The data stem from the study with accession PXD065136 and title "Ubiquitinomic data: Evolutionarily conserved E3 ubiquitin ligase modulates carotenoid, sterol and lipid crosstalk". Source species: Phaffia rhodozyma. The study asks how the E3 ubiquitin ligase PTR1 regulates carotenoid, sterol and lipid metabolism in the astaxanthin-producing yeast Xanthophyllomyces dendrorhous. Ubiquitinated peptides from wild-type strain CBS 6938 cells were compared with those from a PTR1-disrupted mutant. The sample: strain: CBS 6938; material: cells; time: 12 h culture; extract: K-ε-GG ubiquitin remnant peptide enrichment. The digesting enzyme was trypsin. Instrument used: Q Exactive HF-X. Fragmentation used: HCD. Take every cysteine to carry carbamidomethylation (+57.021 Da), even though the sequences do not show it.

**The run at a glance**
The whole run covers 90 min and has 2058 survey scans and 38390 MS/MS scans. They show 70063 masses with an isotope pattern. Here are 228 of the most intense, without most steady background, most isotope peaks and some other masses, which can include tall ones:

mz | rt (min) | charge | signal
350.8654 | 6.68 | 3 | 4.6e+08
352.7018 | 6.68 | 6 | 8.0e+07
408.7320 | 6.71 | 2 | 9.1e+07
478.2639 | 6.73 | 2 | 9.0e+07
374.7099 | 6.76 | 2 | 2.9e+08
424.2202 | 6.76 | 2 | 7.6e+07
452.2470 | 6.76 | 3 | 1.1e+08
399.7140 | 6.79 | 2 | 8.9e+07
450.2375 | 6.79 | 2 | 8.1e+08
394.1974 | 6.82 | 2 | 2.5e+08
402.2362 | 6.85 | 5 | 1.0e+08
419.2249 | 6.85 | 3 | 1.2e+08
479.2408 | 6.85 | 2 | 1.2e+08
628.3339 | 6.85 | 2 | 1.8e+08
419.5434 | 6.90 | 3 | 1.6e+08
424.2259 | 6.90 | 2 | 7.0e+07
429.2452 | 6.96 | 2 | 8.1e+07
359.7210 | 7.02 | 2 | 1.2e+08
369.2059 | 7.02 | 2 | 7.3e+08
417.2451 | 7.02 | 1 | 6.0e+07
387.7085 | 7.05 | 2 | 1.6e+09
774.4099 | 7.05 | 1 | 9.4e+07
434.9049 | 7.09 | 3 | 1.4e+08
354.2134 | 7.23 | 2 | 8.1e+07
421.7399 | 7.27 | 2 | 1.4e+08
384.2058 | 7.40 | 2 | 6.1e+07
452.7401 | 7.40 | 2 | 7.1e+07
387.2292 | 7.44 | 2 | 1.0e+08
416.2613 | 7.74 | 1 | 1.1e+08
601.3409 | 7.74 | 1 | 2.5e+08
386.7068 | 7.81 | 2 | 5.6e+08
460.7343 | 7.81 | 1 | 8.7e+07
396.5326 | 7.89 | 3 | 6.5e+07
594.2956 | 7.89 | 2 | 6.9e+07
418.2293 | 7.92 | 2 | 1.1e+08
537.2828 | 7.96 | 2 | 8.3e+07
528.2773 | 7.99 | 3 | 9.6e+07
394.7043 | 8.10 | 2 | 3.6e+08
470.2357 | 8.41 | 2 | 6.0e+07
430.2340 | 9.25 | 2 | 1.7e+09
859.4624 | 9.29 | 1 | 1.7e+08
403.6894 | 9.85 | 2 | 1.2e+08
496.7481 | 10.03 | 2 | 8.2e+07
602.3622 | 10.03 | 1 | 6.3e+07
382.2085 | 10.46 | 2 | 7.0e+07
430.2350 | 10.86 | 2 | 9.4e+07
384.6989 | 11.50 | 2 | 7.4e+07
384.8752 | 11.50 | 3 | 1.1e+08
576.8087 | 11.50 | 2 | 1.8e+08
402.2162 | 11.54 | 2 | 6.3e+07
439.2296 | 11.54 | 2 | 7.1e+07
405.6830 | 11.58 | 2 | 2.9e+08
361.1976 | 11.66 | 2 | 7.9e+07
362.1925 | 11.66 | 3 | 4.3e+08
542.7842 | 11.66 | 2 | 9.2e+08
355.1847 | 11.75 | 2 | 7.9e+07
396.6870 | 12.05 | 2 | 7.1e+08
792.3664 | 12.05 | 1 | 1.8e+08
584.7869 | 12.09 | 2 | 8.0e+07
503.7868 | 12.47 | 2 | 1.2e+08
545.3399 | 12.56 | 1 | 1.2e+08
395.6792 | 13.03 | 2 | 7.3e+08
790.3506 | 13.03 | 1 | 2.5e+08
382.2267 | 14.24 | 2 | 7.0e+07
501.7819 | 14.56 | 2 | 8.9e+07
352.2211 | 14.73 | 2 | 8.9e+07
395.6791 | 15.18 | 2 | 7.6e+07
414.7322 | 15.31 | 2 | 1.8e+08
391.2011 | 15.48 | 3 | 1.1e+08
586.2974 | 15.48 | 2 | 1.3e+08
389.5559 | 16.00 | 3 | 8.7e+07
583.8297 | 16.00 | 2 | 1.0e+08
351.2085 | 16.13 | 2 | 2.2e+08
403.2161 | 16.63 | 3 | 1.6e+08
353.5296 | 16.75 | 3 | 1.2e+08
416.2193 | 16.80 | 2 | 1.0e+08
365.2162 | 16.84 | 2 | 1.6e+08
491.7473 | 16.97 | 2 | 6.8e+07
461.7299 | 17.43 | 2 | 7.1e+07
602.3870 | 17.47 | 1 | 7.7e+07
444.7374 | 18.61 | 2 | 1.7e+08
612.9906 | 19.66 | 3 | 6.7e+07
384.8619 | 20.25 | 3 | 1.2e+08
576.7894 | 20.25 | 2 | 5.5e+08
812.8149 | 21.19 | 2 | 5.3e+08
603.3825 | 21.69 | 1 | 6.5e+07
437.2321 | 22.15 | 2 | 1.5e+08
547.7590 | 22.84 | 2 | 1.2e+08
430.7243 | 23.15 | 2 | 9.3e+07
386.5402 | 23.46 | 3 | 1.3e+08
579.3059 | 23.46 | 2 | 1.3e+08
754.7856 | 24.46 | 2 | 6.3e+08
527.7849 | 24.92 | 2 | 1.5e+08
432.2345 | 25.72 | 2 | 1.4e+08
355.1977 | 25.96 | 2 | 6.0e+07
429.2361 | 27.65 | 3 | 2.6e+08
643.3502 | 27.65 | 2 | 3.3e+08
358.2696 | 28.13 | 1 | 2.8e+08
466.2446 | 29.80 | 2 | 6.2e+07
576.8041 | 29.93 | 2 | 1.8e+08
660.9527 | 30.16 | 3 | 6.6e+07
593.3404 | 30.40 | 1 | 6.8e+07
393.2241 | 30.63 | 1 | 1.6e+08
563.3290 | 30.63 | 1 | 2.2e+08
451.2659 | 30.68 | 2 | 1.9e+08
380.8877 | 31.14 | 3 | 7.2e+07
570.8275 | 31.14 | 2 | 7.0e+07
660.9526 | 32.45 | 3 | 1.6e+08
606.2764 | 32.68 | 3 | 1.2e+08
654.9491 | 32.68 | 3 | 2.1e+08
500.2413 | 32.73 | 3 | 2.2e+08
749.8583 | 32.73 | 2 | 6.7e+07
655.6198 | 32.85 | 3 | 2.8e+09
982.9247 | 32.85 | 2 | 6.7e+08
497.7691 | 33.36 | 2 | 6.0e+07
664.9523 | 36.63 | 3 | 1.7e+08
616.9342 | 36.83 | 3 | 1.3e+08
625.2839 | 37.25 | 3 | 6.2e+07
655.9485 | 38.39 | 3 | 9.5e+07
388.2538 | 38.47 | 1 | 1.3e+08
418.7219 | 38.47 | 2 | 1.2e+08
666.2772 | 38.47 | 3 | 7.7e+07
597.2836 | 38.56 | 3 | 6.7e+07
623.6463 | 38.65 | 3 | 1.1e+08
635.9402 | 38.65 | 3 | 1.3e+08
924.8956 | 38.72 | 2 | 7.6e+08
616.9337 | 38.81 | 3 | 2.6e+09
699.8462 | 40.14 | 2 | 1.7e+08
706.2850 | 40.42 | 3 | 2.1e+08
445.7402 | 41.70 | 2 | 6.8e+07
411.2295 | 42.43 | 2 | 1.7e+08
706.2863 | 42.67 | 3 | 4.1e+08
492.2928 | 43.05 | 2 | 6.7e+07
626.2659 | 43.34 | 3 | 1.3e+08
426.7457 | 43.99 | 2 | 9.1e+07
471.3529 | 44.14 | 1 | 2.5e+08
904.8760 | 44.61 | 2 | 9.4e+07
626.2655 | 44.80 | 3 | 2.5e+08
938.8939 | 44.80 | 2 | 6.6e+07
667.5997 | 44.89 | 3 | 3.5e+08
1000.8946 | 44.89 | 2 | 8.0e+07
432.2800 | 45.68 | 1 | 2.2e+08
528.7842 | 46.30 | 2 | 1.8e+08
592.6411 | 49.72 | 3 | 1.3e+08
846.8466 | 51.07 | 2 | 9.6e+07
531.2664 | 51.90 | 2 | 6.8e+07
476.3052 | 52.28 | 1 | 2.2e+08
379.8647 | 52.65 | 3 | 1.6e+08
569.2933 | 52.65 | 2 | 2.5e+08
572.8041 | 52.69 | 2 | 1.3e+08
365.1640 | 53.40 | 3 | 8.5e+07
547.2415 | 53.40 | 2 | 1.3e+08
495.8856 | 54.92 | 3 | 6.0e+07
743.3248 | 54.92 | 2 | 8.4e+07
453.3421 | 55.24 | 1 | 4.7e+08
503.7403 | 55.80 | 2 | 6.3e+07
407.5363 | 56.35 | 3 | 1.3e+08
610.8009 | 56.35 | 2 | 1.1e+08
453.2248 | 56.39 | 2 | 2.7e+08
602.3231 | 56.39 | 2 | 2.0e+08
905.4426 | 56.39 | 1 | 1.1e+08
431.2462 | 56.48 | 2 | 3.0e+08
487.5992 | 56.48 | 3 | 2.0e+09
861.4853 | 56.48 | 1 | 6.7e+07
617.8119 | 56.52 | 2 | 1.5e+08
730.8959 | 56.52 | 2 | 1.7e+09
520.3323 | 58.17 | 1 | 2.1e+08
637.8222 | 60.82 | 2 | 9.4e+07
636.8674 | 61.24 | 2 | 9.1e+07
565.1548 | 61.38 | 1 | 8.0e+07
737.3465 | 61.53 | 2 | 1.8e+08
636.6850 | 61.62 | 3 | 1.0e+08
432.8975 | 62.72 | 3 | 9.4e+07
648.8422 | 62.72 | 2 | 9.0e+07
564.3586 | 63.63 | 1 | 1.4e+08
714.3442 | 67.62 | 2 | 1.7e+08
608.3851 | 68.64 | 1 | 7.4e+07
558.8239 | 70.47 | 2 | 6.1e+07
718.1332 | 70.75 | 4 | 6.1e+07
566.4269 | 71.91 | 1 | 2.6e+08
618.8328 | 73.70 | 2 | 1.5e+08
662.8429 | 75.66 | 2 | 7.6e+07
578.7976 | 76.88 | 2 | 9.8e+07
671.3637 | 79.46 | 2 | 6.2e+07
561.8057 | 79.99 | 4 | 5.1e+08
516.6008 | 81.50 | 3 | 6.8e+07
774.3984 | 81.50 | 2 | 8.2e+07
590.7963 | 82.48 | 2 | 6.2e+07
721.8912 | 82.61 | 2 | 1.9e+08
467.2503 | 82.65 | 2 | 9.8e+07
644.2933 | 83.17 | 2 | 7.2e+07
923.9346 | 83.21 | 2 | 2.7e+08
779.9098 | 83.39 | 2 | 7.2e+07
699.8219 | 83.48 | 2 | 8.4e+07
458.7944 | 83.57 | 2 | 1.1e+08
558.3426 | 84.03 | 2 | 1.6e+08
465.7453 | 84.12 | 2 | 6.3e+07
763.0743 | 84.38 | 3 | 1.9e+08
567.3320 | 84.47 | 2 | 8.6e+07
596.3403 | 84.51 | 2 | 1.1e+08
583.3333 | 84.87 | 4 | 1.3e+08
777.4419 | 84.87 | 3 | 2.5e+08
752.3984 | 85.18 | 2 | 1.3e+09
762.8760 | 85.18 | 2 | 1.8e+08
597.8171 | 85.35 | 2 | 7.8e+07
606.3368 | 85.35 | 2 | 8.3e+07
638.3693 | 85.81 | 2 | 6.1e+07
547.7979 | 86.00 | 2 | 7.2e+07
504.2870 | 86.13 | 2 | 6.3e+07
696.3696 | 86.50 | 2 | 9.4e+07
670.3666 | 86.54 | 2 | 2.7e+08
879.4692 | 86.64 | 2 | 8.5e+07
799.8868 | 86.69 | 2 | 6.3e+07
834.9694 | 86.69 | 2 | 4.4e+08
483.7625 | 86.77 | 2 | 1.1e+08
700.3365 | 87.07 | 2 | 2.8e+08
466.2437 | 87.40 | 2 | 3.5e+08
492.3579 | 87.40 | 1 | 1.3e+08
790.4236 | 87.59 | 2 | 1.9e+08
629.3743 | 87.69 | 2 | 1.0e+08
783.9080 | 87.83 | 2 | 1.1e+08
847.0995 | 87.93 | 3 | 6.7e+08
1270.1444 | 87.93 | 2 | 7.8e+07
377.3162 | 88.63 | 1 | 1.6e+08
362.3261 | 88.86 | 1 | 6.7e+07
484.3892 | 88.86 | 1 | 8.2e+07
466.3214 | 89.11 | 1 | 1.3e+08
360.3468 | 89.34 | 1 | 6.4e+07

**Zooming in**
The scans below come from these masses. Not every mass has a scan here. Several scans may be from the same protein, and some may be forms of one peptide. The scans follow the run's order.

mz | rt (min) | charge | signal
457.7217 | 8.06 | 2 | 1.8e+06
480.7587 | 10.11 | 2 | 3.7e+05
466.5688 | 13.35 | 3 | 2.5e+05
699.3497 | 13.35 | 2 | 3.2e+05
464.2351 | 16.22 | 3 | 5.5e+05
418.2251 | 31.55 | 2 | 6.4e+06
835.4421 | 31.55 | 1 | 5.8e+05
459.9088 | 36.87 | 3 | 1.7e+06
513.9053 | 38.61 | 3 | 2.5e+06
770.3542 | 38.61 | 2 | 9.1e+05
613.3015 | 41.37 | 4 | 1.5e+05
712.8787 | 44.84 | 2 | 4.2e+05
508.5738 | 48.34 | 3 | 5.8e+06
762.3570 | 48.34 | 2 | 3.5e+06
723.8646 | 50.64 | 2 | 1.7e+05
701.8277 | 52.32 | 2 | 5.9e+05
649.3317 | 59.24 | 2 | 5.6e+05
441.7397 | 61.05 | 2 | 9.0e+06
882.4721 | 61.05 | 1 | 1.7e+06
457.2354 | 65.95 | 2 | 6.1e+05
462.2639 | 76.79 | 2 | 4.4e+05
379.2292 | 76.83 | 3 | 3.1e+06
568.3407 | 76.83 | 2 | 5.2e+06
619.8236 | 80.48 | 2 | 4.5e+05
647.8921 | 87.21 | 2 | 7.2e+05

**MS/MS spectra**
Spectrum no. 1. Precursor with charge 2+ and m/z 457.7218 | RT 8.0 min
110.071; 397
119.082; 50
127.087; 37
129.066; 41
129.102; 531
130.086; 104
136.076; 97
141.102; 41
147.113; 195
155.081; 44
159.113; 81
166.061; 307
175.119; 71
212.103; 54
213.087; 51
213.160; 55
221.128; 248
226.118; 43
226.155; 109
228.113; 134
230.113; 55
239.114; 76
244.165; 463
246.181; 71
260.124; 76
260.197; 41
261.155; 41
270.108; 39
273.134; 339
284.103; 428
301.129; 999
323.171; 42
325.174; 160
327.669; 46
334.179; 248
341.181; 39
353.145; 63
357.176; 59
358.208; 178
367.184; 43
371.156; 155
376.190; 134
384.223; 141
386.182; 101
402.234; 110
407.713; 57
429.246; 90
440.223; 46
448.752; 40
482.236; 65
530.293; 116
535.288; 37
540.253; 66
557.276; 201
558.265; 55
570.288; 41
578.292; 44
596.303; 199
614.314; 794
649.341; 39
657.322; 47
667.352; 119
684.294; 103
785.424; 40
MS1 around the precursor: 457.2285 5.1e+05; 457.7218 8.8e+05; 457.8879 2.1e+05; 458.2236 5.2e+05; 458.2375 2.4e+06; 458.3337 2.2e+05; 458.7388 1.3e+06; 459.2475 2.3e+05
Assignment: YHPDGTPK (firm, 99%)
From: RNA recognition motif domain (A0A0F7SS13, Phaffia rhodozyma)
Fragment annotation: 301.129 (b2) | 614.314 (y6) | 129.102 (y1-H2O) | 244.165 (y2) | 110.071 (immonium H) | 273.134 (a2) | 596.303 (y6-H2O) | 147.113 (y1) | 371.156 (int(PDGT)) | 384.223 (y4-H2O) | 376.190 (y7²⁺) | 402.234 (y4) | 226.155 (y2-H2O) | 130.086 (y1-NH3) | 136.076 (immonium Y) | 213.087 (int(PD)) | 367.184 (y7-H2O²⁺) | 270.108 (int(PDG))

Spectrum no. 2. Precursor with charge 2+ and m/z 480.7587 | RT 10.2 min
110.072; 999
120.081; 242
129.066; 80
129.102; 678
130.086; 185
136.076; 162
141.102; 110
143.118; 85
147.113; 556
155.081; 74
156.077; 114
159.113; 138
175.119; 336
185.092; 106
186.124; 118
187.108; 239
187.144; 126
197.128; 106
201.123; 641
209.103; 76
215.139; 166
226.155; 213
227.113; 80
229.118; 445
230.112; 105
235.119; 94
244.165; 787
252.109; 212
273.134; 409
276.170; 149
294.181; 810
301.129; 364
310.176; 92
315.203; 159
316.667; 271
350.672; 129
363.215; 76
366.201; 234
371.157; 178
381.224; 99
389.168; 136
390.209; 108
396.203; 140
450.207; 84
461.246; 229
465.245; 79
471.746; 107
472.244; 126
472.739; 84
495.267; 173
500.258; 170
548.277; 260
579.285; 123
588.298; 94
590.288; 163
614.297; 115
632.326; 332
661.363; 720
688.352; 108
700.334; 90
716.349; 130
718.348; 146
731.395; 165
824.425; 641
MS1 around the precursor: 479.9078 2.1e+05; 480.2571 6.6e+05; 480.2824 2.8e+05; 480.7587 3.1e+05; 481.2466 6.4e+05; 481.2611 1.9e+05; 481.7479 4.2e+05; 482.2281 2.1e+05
Assignment: DLVHNHPK isolated at M+1 (firm, 99%)
From: RNA recognition motif domain (A0A0F7SS13, Phaffia rhodozyma)
Fragment annotation: 110.072 (immonium H) | 244.165 (y2) | 129.102 (y1-H2O) | 201.123 (a2) | 147.113 (y1) | 229.118 (b2) | 632.326 (y5) | 316.667 (y5²⁺) | 366.201 (y6²⁺) | 226.155 (y2-H2O) | 130.086 (y1-NH3) | 495.267 (y4) | 731.395 (y6) | 389.168 (int(HNH)) | 716.349 (b6) | 472.244 (p-NH3²⁺ M+1) | 579.285 (b5) | 688.352 (a6) | 471.746 (p-NH3²⁺) | 381.224 (y3) | 310.176 (b3-H2O) | 465.245 (b4) | 363.215 (y3-H2O)

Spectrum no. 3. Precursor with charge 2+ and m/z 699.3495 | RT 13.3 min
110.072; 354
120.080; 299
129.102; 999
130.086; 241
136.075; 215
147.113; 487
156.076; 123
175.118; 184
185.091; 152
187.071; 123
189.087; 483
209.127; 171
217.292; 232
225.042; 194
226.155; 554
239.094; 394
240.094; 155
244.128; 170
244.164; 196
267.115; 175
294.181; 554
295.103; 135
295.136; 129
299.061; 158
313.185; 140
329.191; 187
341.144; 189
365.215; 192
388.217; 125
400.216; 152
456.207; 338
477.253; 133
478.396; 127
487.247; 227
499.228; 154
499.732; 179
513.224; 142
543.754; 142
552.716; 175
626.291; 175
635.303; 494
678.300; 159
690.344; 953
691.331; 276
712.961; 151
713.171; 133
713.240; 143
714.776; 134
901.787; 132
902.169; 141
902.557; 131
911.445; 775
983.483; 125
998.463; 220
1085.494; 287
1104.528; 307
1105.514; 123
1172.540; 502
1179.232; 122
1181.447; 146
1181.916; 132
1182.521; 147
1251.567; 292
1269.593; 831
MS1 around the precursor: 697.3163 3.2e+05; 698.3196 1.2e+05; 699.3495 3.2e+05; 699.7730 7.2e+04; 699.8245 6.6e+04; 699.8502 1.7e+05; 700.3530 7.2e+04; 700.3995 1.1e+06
Assignment: KPSSSPSSSSTAFK (firm, 99%)
From: RNA recognition motif domain (A0A0F7SS13, Phaffia rhodozyma)
Fragment annotation: 129.102 (y1-H2O) | 690.344 (p-H2O²⁺) | 1269.593 (y13) | 911.445 (y9) | 226.155 (b2) | 294.181 (y2) | 1172.540 (y12) | 635.303 (y13²⁺) | 147.113 (y1) | 189.087 (int(ST)) | 456.207 (int(PSSSP)) | 1104.528 (b12) | 120.080 (immonium F) | 1251.567 (b13) | 1085.494 (y11) | 130.086 (y1-NH3) | 487.247 (b5) | 998.463 (y10) | 365.215 (y3) | 499.732 (y10²⁺) | 626.291 (b13²⁺) | 209.127 (b2-NH3) | 185.091 (int(PS)) | 400.216 (b4) | 543.754 (b12-H2O²⁺) | 313.185 (b3)

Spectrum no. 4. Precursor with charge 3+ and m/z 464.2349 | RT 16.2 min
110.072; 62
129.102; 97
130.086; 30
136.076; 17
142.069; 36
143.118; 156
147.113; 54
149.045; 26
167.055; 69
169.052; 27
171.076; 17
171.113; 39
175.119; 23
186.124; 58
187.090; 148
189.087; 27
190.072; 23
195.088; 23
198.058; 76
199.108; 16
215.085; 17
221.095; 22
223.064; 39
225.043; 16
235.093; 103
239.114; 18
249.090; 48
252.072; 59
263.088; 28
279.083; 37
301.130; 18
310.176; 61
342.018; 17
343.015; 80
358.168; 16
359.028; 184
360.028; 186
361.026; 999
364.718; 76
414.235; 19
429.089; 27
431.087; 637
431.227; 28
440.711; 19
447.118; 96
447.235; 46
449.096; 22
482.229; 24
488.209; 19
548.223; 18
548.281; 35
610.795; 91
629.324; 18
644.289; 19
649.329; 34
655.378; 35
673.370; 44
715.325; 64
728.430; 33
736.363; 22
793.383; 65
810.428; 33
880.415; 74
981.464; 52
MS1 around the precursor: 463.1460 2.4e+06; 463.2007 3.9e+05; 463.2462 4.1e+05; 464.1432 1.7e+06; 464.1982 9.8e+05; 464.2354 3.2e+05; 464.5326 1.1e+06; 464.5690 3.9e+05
Assignment: AVSGEHHGPLCVK (good, 90%)
From: RNA recognition motif domain (A0A0F7SS13, Phaffia rhodozyma)
Fragment annotation: 143.118 (a2) | 129.102 (y1-H2O) | 610.795 (y11²⁺) | 110.072 (immonium H) | 147.113 (y1) | 673.370 (y6) | 171.113 (b2) | 810.428 (y7) | 130.086 (y1-NH3)
Likely interfering peptide: MMM[+15.9949]TSGSTTHYK (3+, m/z 464.20): 263.088 (b2) | 310.176 (y2) | 447.235 (y3) | 548.281 (y4) | 649.329 (y5) | 736.363 (y6) | 793.383 (y7) | 880.415 (y8) | 981.464 (y9)

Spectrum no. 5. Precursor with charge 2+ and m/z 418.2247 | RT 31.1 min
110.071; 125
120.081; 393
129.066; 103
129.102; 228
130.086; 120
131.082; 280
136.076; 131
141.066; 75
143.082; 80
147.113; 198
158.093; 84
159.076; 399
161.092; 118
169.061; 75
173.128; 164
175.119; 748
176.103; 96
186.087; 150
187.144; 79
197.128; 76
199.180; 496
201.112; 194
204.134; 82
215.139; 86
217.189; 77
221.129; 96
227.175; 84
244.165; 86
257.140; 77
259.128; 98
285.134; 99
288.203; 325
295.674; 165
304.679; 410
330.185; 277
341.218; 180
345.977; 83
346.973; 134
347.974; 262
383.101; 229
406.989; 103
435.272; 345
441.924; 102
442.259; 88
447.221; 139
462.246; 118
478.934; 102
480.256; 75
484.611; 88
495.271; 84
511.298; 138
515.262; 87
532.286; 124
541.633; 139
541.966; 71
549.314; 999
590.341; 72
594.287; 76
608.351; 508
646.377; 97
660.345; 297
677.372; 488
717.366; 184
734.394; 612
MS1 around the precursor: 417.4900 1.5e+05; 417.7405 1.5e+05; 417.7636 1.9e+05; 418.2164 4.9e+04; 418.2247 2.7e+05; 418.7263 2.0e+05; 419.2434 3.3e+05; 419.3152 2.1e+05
Assignment: TGQNFLR (firm, 99%)
From: RNA recognition motif domain (A0A0F7SS13, Phaffia rhodozyma)
Fragment annotation: 549.314 (y4) | 175.119 (y1) | 734.394 (y6) | 677.372 (y5) | 159.076 (b2) | 120.081 (immonium F) | 435.272 (y3) | 288.203 (y2) | 660.345 (y5-NH3) | 131.082 (a2) | 717.366 (y6-NH3) | 186.087 (int(GQ)) | 532.286 (y4-NH3) | 158.093 (y1-NH3) | 141.066 (b2-H2O)

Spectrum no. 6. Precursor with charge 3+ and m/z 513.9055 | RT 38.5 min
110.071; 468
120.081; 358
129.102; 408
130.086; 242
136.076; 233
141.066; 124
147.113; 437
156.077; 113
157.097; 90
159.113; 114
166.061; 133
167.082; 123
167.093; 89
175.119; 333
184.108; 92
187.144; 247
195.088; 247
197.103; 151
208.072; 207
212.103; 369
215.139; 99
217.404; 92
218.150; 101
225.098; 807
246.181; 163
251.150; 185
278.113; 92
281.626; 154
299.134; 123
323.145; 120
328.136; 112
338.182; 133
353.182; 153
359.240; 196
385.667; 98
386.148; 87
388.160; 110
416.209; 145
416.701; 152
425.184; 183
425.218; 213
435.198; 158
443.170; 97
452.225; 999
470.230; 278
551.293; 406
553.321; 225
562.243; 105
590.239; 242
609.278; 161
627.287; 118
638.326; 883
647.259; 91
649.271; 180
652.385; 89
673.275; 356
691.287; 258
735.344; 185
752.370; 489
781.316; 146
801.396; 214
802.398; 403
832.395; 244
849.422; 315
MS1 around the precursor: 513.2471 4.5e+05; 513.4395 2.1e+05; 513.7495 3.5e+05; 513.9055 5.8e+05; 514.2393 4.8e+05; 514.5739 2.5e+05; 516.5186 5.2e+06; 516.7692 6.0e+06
Assignment: TM[+15.9949]HGFTPNSVNYR (firm, 99%)
From: RNA recognition motif domain (A0A0F7SS13, Phaffia rhodozyma)
Fragment annotation: 452.225 (y3) | 638.326 (y5) | 752.370 (y6) | 110.071 (immonium H) | 551.293 (y4) | 212.103 (int(PN)) | 120.081 (immonium F) | 673.275 (b6-H2O) | 175.119 (y1) | 849.422 (y7) | 691.287 (b6) | 195.088 (int(HG)) | 832.395 (y7-NH3) | 590.239 (b5) | 136.076 (immonium Y) | 425.218 (y7²⁺) | 735.344 (y6-NH3) | 435.198 (y3-NH3) | 416.701 (y7-NH3²⁺) | 416.209 (y7-H2O²⁺) | 338.182 (y2) | 299.134 (int(PNS)) | 627.287 (b6-CH4SO) | 562.243 (a5) | 385.667 (b7-H2O²⁺) | 443.170 (b4) | 278.113 (int(NY)) | 184.108 (int(PN-CO)) | 167.093 (int(HG-CO)) | 386.148 (b3)

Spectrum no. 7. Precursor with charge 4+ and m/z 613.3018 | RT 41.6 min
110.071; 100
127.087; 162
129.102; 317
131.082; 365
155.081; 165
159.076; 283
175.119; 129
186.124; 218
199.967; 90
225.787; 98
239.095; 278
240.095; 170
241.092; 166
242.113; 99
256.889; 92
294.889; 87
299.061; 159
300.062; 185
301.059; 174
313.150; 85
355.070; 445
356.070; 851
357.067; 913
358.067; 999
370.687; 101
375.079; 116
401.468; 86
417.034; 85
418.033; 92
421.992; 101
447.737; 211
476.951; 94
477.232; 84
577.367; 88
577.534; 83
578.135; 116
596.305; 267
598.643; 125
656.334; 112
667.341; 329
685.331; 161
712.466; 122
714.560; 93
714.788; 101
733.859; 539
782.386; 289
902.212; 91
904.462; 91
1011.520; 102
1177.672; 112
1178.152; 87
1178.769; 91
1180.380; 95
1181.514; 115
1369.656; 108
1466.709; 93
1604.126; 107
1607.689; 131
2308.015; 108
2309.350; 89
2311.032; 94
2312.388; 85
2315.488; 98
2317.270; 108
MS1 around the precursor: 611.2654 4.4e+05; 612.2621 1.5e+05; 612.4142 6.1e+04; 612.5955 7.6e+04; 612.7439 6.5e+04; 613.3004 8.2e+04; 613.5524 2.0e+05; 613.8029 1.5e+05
Assignment: SAGKPGSASSGPPPMMTK[+114.0429]AGGYTAK (good, 90%)
From: RNA recognition motif domain (A0A0F7SS13, Phaffia rhodozyma)
Fragment annotation: 733.859 (y13²⁺) | 131.082 (a2) | 667.341 (y7) | 129.102 (y1-H2O) | 782.386 (y14²⁺) | 159.076 (b2) | 596.305 (y6) | 685.331 (y12²⁺) | 656.334 (b8) | 1369.656 (y12) | 242.113 (int(PGS)) | 1466.709 (y13) | 313.150 (int(PGSA))

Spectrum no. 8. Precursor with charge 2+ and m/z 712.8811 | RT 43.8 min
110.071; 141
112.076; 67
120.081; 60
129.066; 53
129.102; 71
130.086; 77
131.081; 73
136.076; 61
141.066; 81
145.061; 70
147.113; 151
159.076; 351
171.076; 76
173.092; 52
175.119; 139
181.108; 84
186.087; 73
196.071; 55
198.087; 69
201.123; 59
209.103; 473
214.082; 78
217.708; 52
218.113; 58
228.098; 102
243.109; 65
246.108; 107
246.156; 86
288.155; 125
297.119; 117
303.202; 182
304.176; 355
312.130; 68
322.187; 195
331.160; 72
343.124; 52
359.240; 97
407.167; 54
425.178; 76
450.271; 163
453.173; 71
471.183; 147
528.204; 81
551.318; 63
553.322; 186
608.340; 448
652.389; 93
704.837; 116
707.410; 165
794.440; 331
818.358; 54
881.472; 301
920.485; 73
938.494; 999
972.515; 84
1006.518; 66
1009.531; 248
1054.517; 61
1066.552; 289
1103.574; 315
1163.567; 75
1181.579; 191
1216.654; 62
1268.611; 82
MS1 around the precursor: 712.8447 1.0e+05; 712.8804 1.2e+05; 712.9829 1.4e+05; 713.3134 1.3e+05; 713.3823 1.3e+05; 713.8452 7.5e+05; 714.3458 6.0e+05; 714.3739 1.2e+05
Assignment: HALPPGYVLNSEK (good, 90%)
From: Uncharacterized conserved protein, contains CCCH-type Zn-finger (A0A0F7SX24, Phaffia rhodozyma)
Fragment annotation: 209.103 (b2) | 304.176 (b3-H2O) | 1103.574 (y10) | 322.187 (b3) | 147.113 (y1) | 110.071 (immonium H) | 181.108 (a2) | 130.086 (y1-NH3) | 129.102 (y1-H2O) | 1006.518 (y9) | 1216.654 (y11) | 136.076 (immonium Y)

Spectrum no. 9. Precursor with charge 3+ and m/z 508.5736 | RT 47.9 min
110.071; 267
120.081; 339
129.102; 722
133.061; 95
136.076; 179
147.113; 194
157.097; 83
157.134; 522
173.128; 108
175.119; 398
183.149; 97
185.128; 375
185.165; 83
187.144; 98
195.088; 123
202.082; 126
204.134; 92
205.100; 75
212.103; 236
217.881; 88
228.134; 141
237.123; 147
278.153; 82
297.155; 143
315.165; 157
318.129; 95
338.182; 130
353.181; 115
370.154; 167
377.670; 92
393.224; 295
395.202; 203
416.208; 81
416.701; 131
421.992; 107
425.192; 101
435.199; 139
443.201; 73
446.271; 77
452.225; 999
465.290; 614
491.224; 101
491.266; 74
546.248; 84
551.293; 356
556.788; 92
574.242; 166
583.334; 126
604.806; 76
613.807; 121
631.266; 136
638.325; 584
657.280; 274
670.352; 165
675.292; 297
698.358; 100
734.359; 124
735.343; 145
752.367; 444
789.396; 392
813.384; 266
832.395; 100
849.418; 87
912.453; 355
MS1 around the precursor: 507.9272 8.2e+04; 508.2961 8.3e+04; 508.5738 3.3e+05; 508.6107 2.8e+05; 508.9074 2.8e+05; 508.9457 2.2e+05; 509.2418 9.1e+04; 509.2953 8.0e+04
Relative to scan 6, the neutral mass is about 16.00 Da lighter. Shared peaks include scan 6's y1, y2, y3, y4, y5, y6 and y7. Shifted by that mass: that scan's b3 to 370.154, b5 to 574.242, b6 to 675.292.
Assignment: TMHGFTPNSVNYR (firm, 99%)
From: RNA recognition motif domain (A0A0F7SS13, Phaffia rhodozyma)
Fragment annotation: 452.225 (y3) | 638.325 (y5) | 752.367 (y6) | 175.119 (y1) | 551.293 (y4) | 120.081 (immonium F) | 675.292 (b6) | 657.280 (b6-H2O) | 110.071 (immonium H) | 212.103 (int(PN)) | 136.076 (immonium Y) | 370.154 (b3) | 574.242 (b5) | 735.343 (y6-NH3) | 435.199 (y3-NH3) | 416.701 (y7-NH3²⁺) | 338.182 (y2) | 202.082 (int(NS)) | 734.359 (y6-H2O) | 195.088 (int(HG)) | 832.395 (y7-NH3) | 377.670 (b7-H2O²⁺) | 849.418 (y7) | 546.248 (a5) | 416.208 (y7-H2O²⁺) | 205.100 (a2) | 443.201 (int(HGFT))

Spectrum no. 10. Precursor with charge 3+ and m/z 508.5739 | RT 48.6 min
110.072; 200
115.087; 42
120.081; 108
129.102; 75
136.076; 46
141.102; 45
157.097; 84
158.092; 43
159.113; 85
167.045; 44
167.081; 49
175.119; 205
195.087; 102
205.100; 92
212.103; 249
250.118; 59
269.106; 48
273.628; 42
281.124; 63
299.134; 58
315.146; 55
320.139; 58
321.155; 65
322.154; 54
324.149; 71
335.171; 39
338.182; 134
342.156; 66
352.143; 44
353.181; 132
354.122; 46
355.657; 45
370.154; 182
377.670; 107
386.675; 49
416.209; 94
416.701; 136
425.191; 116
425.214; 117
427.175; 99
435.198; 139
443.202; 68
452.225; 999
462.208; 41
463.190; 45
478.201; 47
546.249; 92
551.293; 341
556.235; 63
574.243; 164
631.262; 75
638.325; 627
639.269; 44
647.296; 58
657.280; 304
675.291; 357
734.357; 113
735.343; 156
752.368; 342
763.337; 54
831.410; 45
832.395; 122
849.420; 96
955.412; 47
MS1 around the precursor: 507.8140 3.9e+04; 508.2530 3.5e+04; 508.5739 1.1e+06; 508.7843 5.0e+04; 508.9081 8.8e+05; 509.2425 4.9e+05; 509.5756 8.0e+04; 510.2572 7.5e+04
The same precursor as scan 9. Recurring here: scan 9's b6, y1, y2, y3, y4, y5, y6 and y7.
Assignment: TMHGFTPNSVNYR (firm, 99%)
From: RNA recognition motif domain (A0A0F7SS13, Phaffia rhodozyma)
Fragment annotation: 452.225 (y3) | 638.325 (y5) | 675.291 (b6) | 752.368 (y6) | 551.293 (y4) | 657.280 (b6-H2O) | 212.103 (int(PN)) | 175.119 (y1) | 110.072 (immonium H) | 370.154 (b3) | 574.243 (b5) | 735.343 (y6-NH3) | 435.198 (y3-NH3) | 416.701 (y7-NH3²⁺) | 338.182 (y2) | 832.395 (y7-NH3) | 425.214 (y7²⁺) | 734.357 (y6-H2O) | 120.081 (immonium F) | 377.670 (b7-H2O²⁺) | 195.087 (int(HG)) | 427.175 (b4) | 849.420 (y7) | 416.209 (y7-H2O²⁺) | 205.100 (a2) | 546.249 (a5) | 443.202 (int(HGFT)) | 342.156 (a3) | 321.155 (y2-NH3) | 281.124 (int(PNS-H2O)) | 556.235 (b5-H2O) | 647.296 (a6) | 299.134 (int(PNS)) | 386.675 (b7²⁺) | 269.106 (int(MH)) | 955.412 (b9-H2O) | 136.076 (immonium Y) | 831.410 (y7-H2O) | 352.143 (b3-H2O) | 158.092 (y1-NH3)

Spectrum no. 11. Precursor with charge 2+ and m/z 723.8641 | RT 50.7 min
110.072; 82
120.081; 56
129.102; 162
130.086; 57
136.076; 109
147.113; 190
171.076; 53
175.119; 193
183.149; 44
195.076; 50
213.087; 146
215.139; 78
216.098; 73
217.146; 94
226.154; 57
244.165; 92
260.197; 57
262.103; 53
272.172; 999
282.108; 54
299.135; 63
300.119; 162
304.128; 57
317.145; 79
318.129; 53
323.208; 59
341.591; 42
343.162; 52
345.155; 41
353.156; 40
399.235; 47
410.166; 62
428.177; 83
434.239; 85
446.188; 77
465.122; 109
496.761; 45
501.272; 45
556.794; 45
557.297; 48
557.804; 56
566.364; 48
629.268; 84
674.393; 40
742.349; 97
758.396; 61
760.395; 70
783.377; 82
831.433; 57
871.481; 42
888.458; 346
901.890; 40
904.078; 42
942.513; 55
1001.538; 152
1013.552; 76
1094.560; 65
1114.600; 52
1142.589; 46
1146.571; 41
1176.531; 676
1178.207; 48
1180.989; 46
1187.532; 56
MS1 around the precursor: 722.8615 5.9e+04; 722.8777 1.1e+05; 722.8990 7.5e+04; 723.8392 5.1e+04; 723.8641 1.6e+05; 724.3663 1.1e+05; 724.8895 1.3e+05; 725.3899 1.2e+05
Assignment: [+42.0106]-STSQIGAHAEYIK (firm, 99%)
From: Uncharacterized protein (A0A0F7SMA1, Phaffia rhodozyma)
Fragment annotation: 888.458 (y8) | 147.113 (y1) | 129.102 (y1-H2O) | 300.119 (b3-H2O) | 1001.538 (y9) | 213.087 (b2-H2O) | 136.076 (immonium Y) | 428.177 (b4-H2O) | 110.072 (immonium H) | 317.145 (int(TSQ)) | 446.188 (b4) | 760.395 (y6) | 299.135 (int(TSQ-H2O)) | 260.197 (y2) | 130.086 (y1-NH3) | 831.433 (y7) | 1187.532 (b11) | 318.129 (b3) | 557.297 (y10-NH3²⁺ M+1) | 556.794 (y10-NH3²⁺) | 501.272 (y9²⁺)

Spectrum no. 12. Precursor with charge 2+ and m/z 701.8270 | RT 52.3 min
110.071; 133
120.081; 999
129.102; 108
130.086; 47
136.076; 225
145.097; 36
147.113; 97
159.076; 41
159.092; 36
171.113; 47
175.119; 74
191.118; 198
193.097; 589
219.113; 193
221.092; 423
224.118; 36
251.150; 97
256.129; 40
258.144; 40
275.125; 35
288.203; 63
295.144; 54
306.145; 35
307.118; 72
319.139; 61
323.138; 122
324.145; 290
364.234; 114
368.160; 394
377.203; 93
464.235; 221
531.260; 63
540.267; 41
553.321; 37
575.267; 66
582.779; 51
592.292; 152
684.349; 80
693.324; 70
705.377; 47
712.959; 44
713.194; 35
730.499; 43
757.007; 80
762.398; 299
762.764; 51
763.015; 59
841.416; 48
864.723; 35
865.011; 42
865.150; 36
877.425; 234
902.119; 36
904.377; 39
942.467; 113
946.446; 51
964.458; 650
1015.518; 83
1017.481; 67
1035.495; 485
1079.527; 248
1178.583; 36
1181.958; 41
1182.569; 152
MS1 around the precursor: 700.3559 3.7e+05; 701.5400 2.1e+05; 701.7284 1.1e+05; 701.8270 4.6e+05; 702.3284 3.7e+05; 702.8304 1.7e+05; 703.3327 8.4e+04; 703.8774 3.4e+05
Assignment: GYFASDGLQSTEK (firm, 99%)
From: RNA recognition motif domain (A0A0F7SS13, Phaffia rhodozyma)
Fragment annotation: 120.081 (immonium F) | 964.458 (y9) | 193.097 (a2) | 1035.495 (y10) | 221.092 (b2) | 368.160 (b3) | 762.398 (y7) | 877.425 (y8) | 136.076 (immonium Y) | 464.235 (y4) | 191.118 (int(FA-CO)) | 219.113 (int(FA)) | 1182.569 (y11) | 592.292 (y5) | 129.102 (y1-H2O) | 147.113 (y1) | 377.203 (y3) | 1017.481 (y10-H2O) | 575.267 (y5-NH3) | 582.779 (y11-H2O²⁺) | 946.446 (y9-H2O) | 705.377 (y6) | 130.086 (y1-NH3) | 171.113 (int(GL)) | 159.076 (int(AS)) | 258.144 (y2-H2O) | 306.145 (int(FAS))

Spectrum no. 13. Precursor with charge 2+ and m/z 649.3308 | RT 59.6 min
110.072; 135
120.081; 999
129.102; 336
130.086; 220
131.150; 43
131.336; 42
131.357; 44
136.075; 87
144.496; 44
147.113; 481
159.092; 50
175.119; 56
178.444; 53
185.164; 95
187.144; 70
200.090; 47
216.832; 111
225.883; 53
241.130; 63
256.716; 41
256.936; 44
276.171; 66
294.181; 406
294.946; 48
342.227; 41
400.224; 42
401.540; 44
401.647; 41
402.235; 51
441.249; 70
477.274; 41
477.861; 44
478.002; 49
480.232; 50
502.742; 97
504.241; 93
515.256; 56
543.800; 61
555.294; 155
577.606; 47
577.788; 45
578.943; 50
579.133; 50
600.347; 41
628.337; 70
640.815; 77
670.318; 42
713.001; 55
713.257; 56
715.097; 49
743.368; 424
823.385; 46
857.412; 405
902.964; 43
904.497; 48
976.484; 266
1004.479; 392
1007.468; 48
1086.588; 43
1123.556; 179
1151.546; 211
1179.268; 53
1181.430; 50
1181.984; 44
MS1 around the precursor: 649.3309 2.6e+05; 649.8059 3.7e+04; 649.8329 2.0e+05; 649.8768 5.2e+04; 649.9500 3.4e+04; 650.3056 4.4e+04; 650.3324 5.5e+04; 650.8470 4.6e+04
Assignment: TRQEIDNFFK (firm, 99%)
From: RNA recognition motif domain (A0A0F7SS13, Phaffia rhodozyma)
Fragment annotation: 120.081 (immonium F) | 147.113 (y1) | 743.368 (b6) | 294.181 (y2) | 857.412 (b7) | 1004.479 (b8) | 129.102 (y1-H2O) | 976.484 (a8) | 130.086 (y1-NH3) | 1151.546 (b9) | 1123.556 (a9) | 555.294 (y4) | 502.742 (b8²⁺) | 640.815 (p-NH3²⁺) | 628.337 (b5) | 441.249 (y3) | 276.171 (y2-H2O) | 241.130 (b2-NH3) | 515.256 (b4) | 670.318 (y5) | 600.347 (a5)

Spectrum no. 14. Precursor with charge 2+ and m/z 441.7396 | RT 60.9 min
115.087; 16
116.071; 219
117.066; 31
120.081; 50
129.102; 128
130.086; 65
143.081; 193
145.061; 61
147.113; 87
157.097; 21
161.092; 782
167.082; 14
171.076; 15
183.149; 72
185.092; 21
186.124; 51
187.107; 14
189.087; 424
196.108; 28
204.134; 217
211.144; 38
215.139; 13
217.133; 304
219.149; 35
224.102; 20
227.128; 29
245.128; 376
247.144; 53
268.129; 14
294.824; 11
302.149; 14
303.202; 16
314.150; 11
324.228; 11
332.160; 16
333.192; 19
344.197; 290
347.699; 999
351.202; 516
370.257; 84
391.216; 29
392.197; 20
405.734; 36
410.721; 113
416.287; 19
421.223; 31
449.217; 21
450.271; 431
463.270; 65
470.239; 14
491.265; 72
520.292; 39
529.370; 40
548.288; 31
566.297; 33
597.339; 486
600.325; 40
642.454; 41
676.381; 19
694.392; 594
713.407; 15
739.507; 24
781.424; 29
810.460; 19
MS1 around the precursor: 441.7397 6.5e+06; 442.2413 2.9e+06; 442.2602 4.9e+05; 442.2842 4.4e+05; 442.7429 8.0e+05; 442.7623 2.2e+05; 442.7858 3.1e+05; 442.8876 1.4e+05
Assignment: TSPFVFGK (firm, 99%)
From: RNA recognition motif domain (A0A0F7SS13, Phaffia rhodozyma)
Fragment annotation: 347.699 (y6²⁺) | 161.092 (a2) | 694.392 (y6) | 351.202 (y3) | 597.339 (y5) | 450.271 (y4) | 189.087 (b2) | 245.128 (int(PF)) | 217.133 (int(PF-CO)) | 344.197 (int(PFV)) | 204.134 (y2) | 129.102 (y1-H2O) | 147.113 (y1) | 491.265 (int(PFVF)) | 130.086 (y1-NH3) | 247.144 (int(FV)) | 186.124 (y2-H2O) | 120.081 (immonium F) | 219.149 (int(FV-CO)) | 548.288 (int(PFVFG)) | 781.424 (y7) | 391.216 (y7²⁺) | 157.097 (int(SP-CO)) | 185.092 (int(SP)) | 333.192 (y3-H2O) | 332.160 (int(SPF)) | 171.076 (b2-H2O) | 167.082 (int(SP-H2O)) | 187.107 (y2-NH3) | 268.129 (b3-H2O) | 314.150 (int(SPF-H2O))

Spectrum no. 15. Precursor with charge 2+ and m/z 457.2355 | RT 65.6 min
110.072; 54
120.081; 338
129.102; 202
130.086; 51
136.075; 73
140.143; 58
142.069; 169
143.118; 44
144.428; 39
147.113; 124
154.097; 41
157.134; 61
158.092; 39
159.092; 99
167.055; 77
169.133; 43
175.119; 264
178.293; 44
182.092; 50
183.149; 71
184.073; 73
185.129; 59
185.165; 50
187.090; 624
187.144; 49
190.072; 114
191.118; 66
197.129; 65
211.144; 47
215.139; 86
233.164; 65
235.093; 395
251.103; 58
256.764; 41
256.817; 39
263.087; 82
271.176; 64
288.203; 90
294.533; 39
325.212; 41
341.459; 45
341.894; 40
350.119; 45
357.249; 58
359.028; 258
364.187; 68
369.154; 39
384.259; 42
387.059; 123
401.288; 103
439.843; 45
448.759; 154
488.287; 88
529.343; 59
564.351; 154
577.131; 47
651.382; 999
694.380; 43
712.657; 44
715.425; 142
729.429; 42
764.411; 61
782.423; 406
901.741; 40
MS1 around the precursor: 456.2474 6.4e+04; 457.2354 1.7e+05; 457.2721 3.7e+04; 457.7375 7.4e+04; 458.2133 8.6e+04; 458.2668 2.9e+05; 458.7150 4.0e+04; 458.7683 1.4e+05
Assignment: MMSYLLR (firm, 99%)
From: RNA recognition motif domain (A0A0F7SS13, Phaffia rhodozyma)
Fragment annotation: 651.382 (y5) | 782.423 (y6) | 235.093 (a2) | 175.119 (y1) | 564.351 (y4) | 401.288 (y3) | 288.203 (y2) | 263.087 (b2) | 136.075 (immonium Y) | 364.187 (int(SYL)) | 271.176 (y2-NH3) | 764.411 (y6-H2O) | 350.119 (b3) | 384.259 (y3-NH3) | 158.092 (y1-NH3)

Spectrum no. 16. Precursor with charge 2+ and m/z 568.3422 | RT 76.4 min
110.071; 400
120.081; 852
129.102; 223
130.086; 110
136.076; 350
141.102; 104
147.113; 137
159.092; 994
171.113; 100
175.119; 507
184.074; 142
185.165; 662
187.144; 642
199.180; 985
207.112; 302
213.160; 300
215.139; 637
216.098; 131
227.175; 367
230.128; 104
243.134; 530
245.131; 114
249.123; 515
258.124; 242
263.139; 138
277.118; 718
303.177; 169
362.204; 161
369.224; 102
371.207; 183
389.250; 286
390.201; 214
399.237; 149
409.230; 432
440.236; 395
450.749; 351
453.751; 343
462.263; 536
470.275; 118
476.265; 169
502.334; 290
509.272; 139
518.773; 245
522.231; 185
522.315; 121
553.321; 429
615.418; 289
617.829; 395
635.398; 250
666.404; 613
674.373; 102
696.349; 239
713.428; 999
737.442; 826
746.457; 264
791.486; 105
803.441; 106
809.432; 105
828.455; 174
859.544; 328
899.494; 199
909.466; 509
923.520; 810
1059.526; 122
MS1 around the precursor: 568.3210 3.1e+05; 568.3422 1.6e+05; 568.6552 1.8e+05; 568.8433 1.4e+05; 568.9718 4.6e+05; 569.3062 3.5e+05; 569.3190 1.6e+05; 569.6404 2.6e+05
Assignment: VLWALLHQR (firm, 99%)
From: RNA recognition motif domain (A0A0F7SS13, Phaffia rhodozyma)
Fragment annotation: 159.092 (immonium W) | 737.442 (y6) | 923.520 (y7) | 185.165 (a2) | 666.404 (y5) | 462.263 (y7²⁺) | 175.119 (y1) | 553.321 (y4) | 110.071 (immonium H) | 440.236 (y3) | 453.751 (y7-NH3²⁺) | 213.160 (b2) | 371.207 (int(LWA)) | 303.177 (y2) | 399.237 (b3) | 470.275 (b4) | 369.224 (y6²⁺)

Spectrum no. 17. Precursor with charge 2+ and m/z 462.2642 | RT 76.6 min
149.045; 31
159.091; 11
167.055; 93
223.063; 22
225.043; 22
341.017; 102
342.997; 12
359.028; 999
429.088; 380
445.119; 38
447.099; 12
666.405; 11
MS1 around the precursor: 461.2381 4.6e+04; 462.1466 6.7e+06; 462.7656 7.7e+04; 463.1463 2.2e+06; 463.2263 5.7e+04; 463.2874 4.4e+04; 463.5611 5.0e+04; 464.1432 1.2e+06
Assignment: WALLHQR (tentative, 50%); something unlisted (tentative, 50%)
From: RNA recognition motif domain (A0A0F7SS13, Phaffia rhodozyma), if the peptide is right
Fragment annotation: 159.091 (immonium W) | 666.405 (y5)

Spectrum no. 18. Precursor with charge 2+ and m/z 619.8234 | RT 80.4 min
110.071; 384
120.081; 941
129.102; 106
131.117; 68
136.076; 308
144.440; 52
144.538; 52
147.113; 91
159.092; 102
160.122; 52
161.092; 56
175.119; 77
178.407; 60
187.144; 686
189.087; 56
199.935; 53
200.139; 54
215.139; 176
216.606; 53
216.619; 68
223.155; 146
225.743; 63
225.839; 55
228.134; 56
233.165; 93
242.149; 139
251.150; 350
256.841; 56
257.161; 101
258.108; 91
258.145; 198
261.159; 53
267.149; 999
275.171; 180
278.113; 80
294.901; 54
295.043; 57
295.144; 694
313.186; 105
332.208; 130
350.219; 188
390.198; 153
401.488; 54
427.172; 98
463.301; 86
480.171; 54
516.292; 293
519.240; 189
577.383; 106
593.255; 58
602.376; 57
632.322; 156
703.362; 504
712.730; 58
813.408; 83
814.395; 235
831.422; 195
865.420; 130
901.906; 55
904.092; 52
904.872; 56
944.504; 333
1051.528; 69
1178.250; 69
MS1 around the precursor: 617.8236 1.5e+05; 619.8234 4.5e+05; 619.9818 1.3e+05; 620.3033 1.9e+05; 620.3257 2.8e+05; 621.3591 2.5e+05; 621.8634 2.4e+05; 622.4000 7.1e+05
Assignment: FFIQAIEDQK (firm, 99%)
From: Uncharacterized conserved protein, contains CCCH-type Zn-finger (A0A0F7SX24, Phaffia rhodozyma)
Fragment annotation: 267.149 (a2) | 120.081 (immonium F) | 295.144 (b2) | 703.362 (y6) | 944.504 (y8) | 814.395 (y7-NH3) | 258.145 (y2-NH3) | 831.422 (y7) | 519.240 (y4) | 275.171 (y2) | 632.322 (y5) | 390.198 (y3) | 242.149 (int(IQ)) | 129.102 (y1-H2O) | 313.186 (int(IQA)) | 257.161 (y2-H2O) | 233.165 (int(FI-CO)) | 147.113 (y1) | 813.408 (y7-H2O) | 261.159 (int(FI))

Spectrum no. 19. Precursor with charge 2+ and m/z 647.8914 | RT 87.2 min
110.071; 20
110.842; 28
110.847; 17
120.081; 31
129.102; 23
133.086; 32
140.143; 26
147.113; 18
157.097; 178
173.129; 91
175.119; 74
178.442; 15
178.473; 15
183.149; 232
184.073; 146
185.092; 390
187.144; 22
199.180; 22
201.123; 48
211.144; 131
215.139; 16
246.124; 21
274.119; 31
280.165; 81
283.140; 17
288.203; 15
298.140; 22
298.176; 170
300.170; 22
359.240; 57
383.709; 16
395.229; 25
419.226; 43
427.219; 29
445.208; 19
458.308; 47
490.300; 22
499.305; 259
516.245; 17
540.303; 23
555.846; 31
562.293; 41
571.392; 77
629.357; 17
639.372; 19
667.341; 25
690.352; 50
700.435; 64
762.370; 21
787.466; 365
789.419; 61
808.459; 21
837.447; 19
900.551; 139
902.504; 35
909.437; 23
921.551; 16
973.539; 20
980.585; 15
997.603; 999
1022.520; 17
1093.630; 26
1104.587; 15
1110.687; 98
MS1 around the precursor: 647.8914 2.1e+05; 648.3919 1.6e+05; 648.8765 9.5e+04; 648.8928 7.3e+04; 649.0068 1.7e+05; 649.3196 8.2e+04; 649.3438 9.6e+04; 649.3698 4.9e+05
Assignment: SPLPISELVAIR (firm, 99%)
From: RNA recognition motif domain (A0A0F7SS13, Phaffia rhodozyma)
Fragment annotation: 997.603 (y9) | 185.092 (b2) | 787.466 (y7) | 499.305 (y9²⁺) | 183.149 (int(PL-CO)) | 157.097 (a2) | 298.176 (b3) | 900.551 (y8) | 211.144 (int(PL)) | 1110.687 (y10) | 173.129 (int(IS-CO)) | 280.165 (b3-H2O) | 571.392 (y5) | 175.119 (y1) | 700.435 (y6) | 359.240 (y3) | 201.123 (int(IS)) | 458.308 (y4) | 555.846 (y10²⁺) | 427.219 (int(PISE)) | 395.229 (b4) | 540.303 (int(PISEL)) | 490.300 (b5-H2O) | 639.372 (p-NH3²⁺) | 288.203 (y2) | 980.585 (y9-NH3)

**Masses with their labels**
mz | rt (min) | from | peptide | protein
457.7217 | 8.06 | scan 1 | YHPDGTPK | RNA recognition motif domain (A0A0F7SS13)
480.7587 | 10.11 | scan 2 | DLVHNHPK isolated at M+1 | RNA recognition motif domain (A0A0F7SS13)
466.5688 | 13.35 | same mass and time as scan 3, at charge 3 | KPSSSPSSSSTAFK | RNA recognition motif domain (A0A0F7SS13)
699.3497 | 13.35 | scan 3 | KPSSSPSSSSTAFK | RNA recognition motif domain (A0A0F7SS13)
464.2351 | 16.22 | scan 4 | AVSGEHHGPLCVK | RNA recognition motif domain (A0A0F7SS13)
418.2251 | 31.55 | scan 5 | TGQNFLR | RNA recognition motif domain (A0A0F7SS13)
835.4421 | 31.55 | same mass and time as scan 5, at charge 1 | TGQNFLR | RNA recognition motif domain (A0A0F7SS13)
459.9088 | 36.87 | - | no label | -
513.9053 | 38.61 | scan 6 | TM[+15.9949]HGFTPNSVNYR | RNA recognition motif domain (A0A0F7SS13)
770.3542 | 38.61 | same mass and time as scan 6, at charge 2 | TM[+15.9949]HGFTPNSVNYR | RNA recognition motif domain (A0A0F7SS13)
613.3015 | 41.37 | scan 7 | SAGKPGSASSGPPPMMTK[+114.0429]AGGYTAK | RNA recognition motif domain (A0A0F7SS13)
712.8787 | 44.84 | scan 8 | HALPPGYVLNSEK | Uncharacterized conserved protein, contains CCCH-type Zn-finger (A0A0F7SX24)
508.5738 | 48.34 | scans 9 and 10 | TMHGFTPNSVNYR | RNA recognition motif domain (A0A0F7SS13)
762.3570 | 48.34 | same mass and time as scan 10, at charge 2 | TMHGFTPNSVNYR | RNA recognition motif domain (A0A0F7SS13)
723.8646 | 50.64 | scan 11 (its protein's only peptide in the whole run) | [+42.0106]-STSQIGAHAEYIK | Uncharacterized protein (A0A0F7SMA1) (rests on one peptide)
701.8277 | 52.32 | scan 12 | GYFASDGLQSTEK | RNA recognition motif domain (A0A0F7SS13)
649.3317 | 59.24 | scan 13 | TRQEIDNFFK | RNA recognition motif domain (A0A0F7SS13)
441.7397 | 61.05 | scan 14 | TSPFVFGK | RNA recognition motif domain (A0A0F7SS13)
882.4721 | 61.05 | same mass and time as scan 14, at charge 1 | TSPFVFGK | RNA recognition motif domain (A0A0F7SS13)
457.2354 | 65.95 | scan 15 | MMSYLLR | RNA recognition motif domain (A0A0F7SS13)
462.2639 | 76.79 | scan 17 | WALLHQR (uncertain) | RNA recognition motif domain (A0A0F7SS13), if the peptide is right
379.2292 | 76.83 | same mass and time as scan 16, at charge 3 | VLWALLHQR | RNA recognition motif domain (A0A0F7SS13)
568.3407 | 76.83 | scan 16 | VLWALLHQR | RNA recognition motif domain (A0A0F7SS13)
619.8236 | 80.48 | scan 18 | FFIQAIEDQK | Uncharacterized conserved protein, contains CCCH-type Zn-finger (A0A0F7SX24)
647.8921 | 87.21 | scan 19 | SPLPISELVAIR | RNA recognition motif domain (A0A0F7SS13)

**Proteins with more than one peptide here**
- Scans 1, 2, 3, 4, 5, 6, 7, 9, 10, 12, 13, 14, 15, 16 and 19: 13 peptides of RNA recognition motif domain (A0A0F7SS13, Phaffia rhodozyma). These scans cover residues 39-85, 162-184, 272-279, 378-390, 426-437, 477-483, 609-616, 666-674 and 701-720 of its 763 residues. Scan 17 may belong here too.
- Scans 8 and 18: 2 peptides of Uncharacterized conserved protein, contains CCCH-type Zn-finger (A0A0F7SX24, Phaffia rhodozyma). These scans cover residues 174-183 and 200-212 of its 362 residues.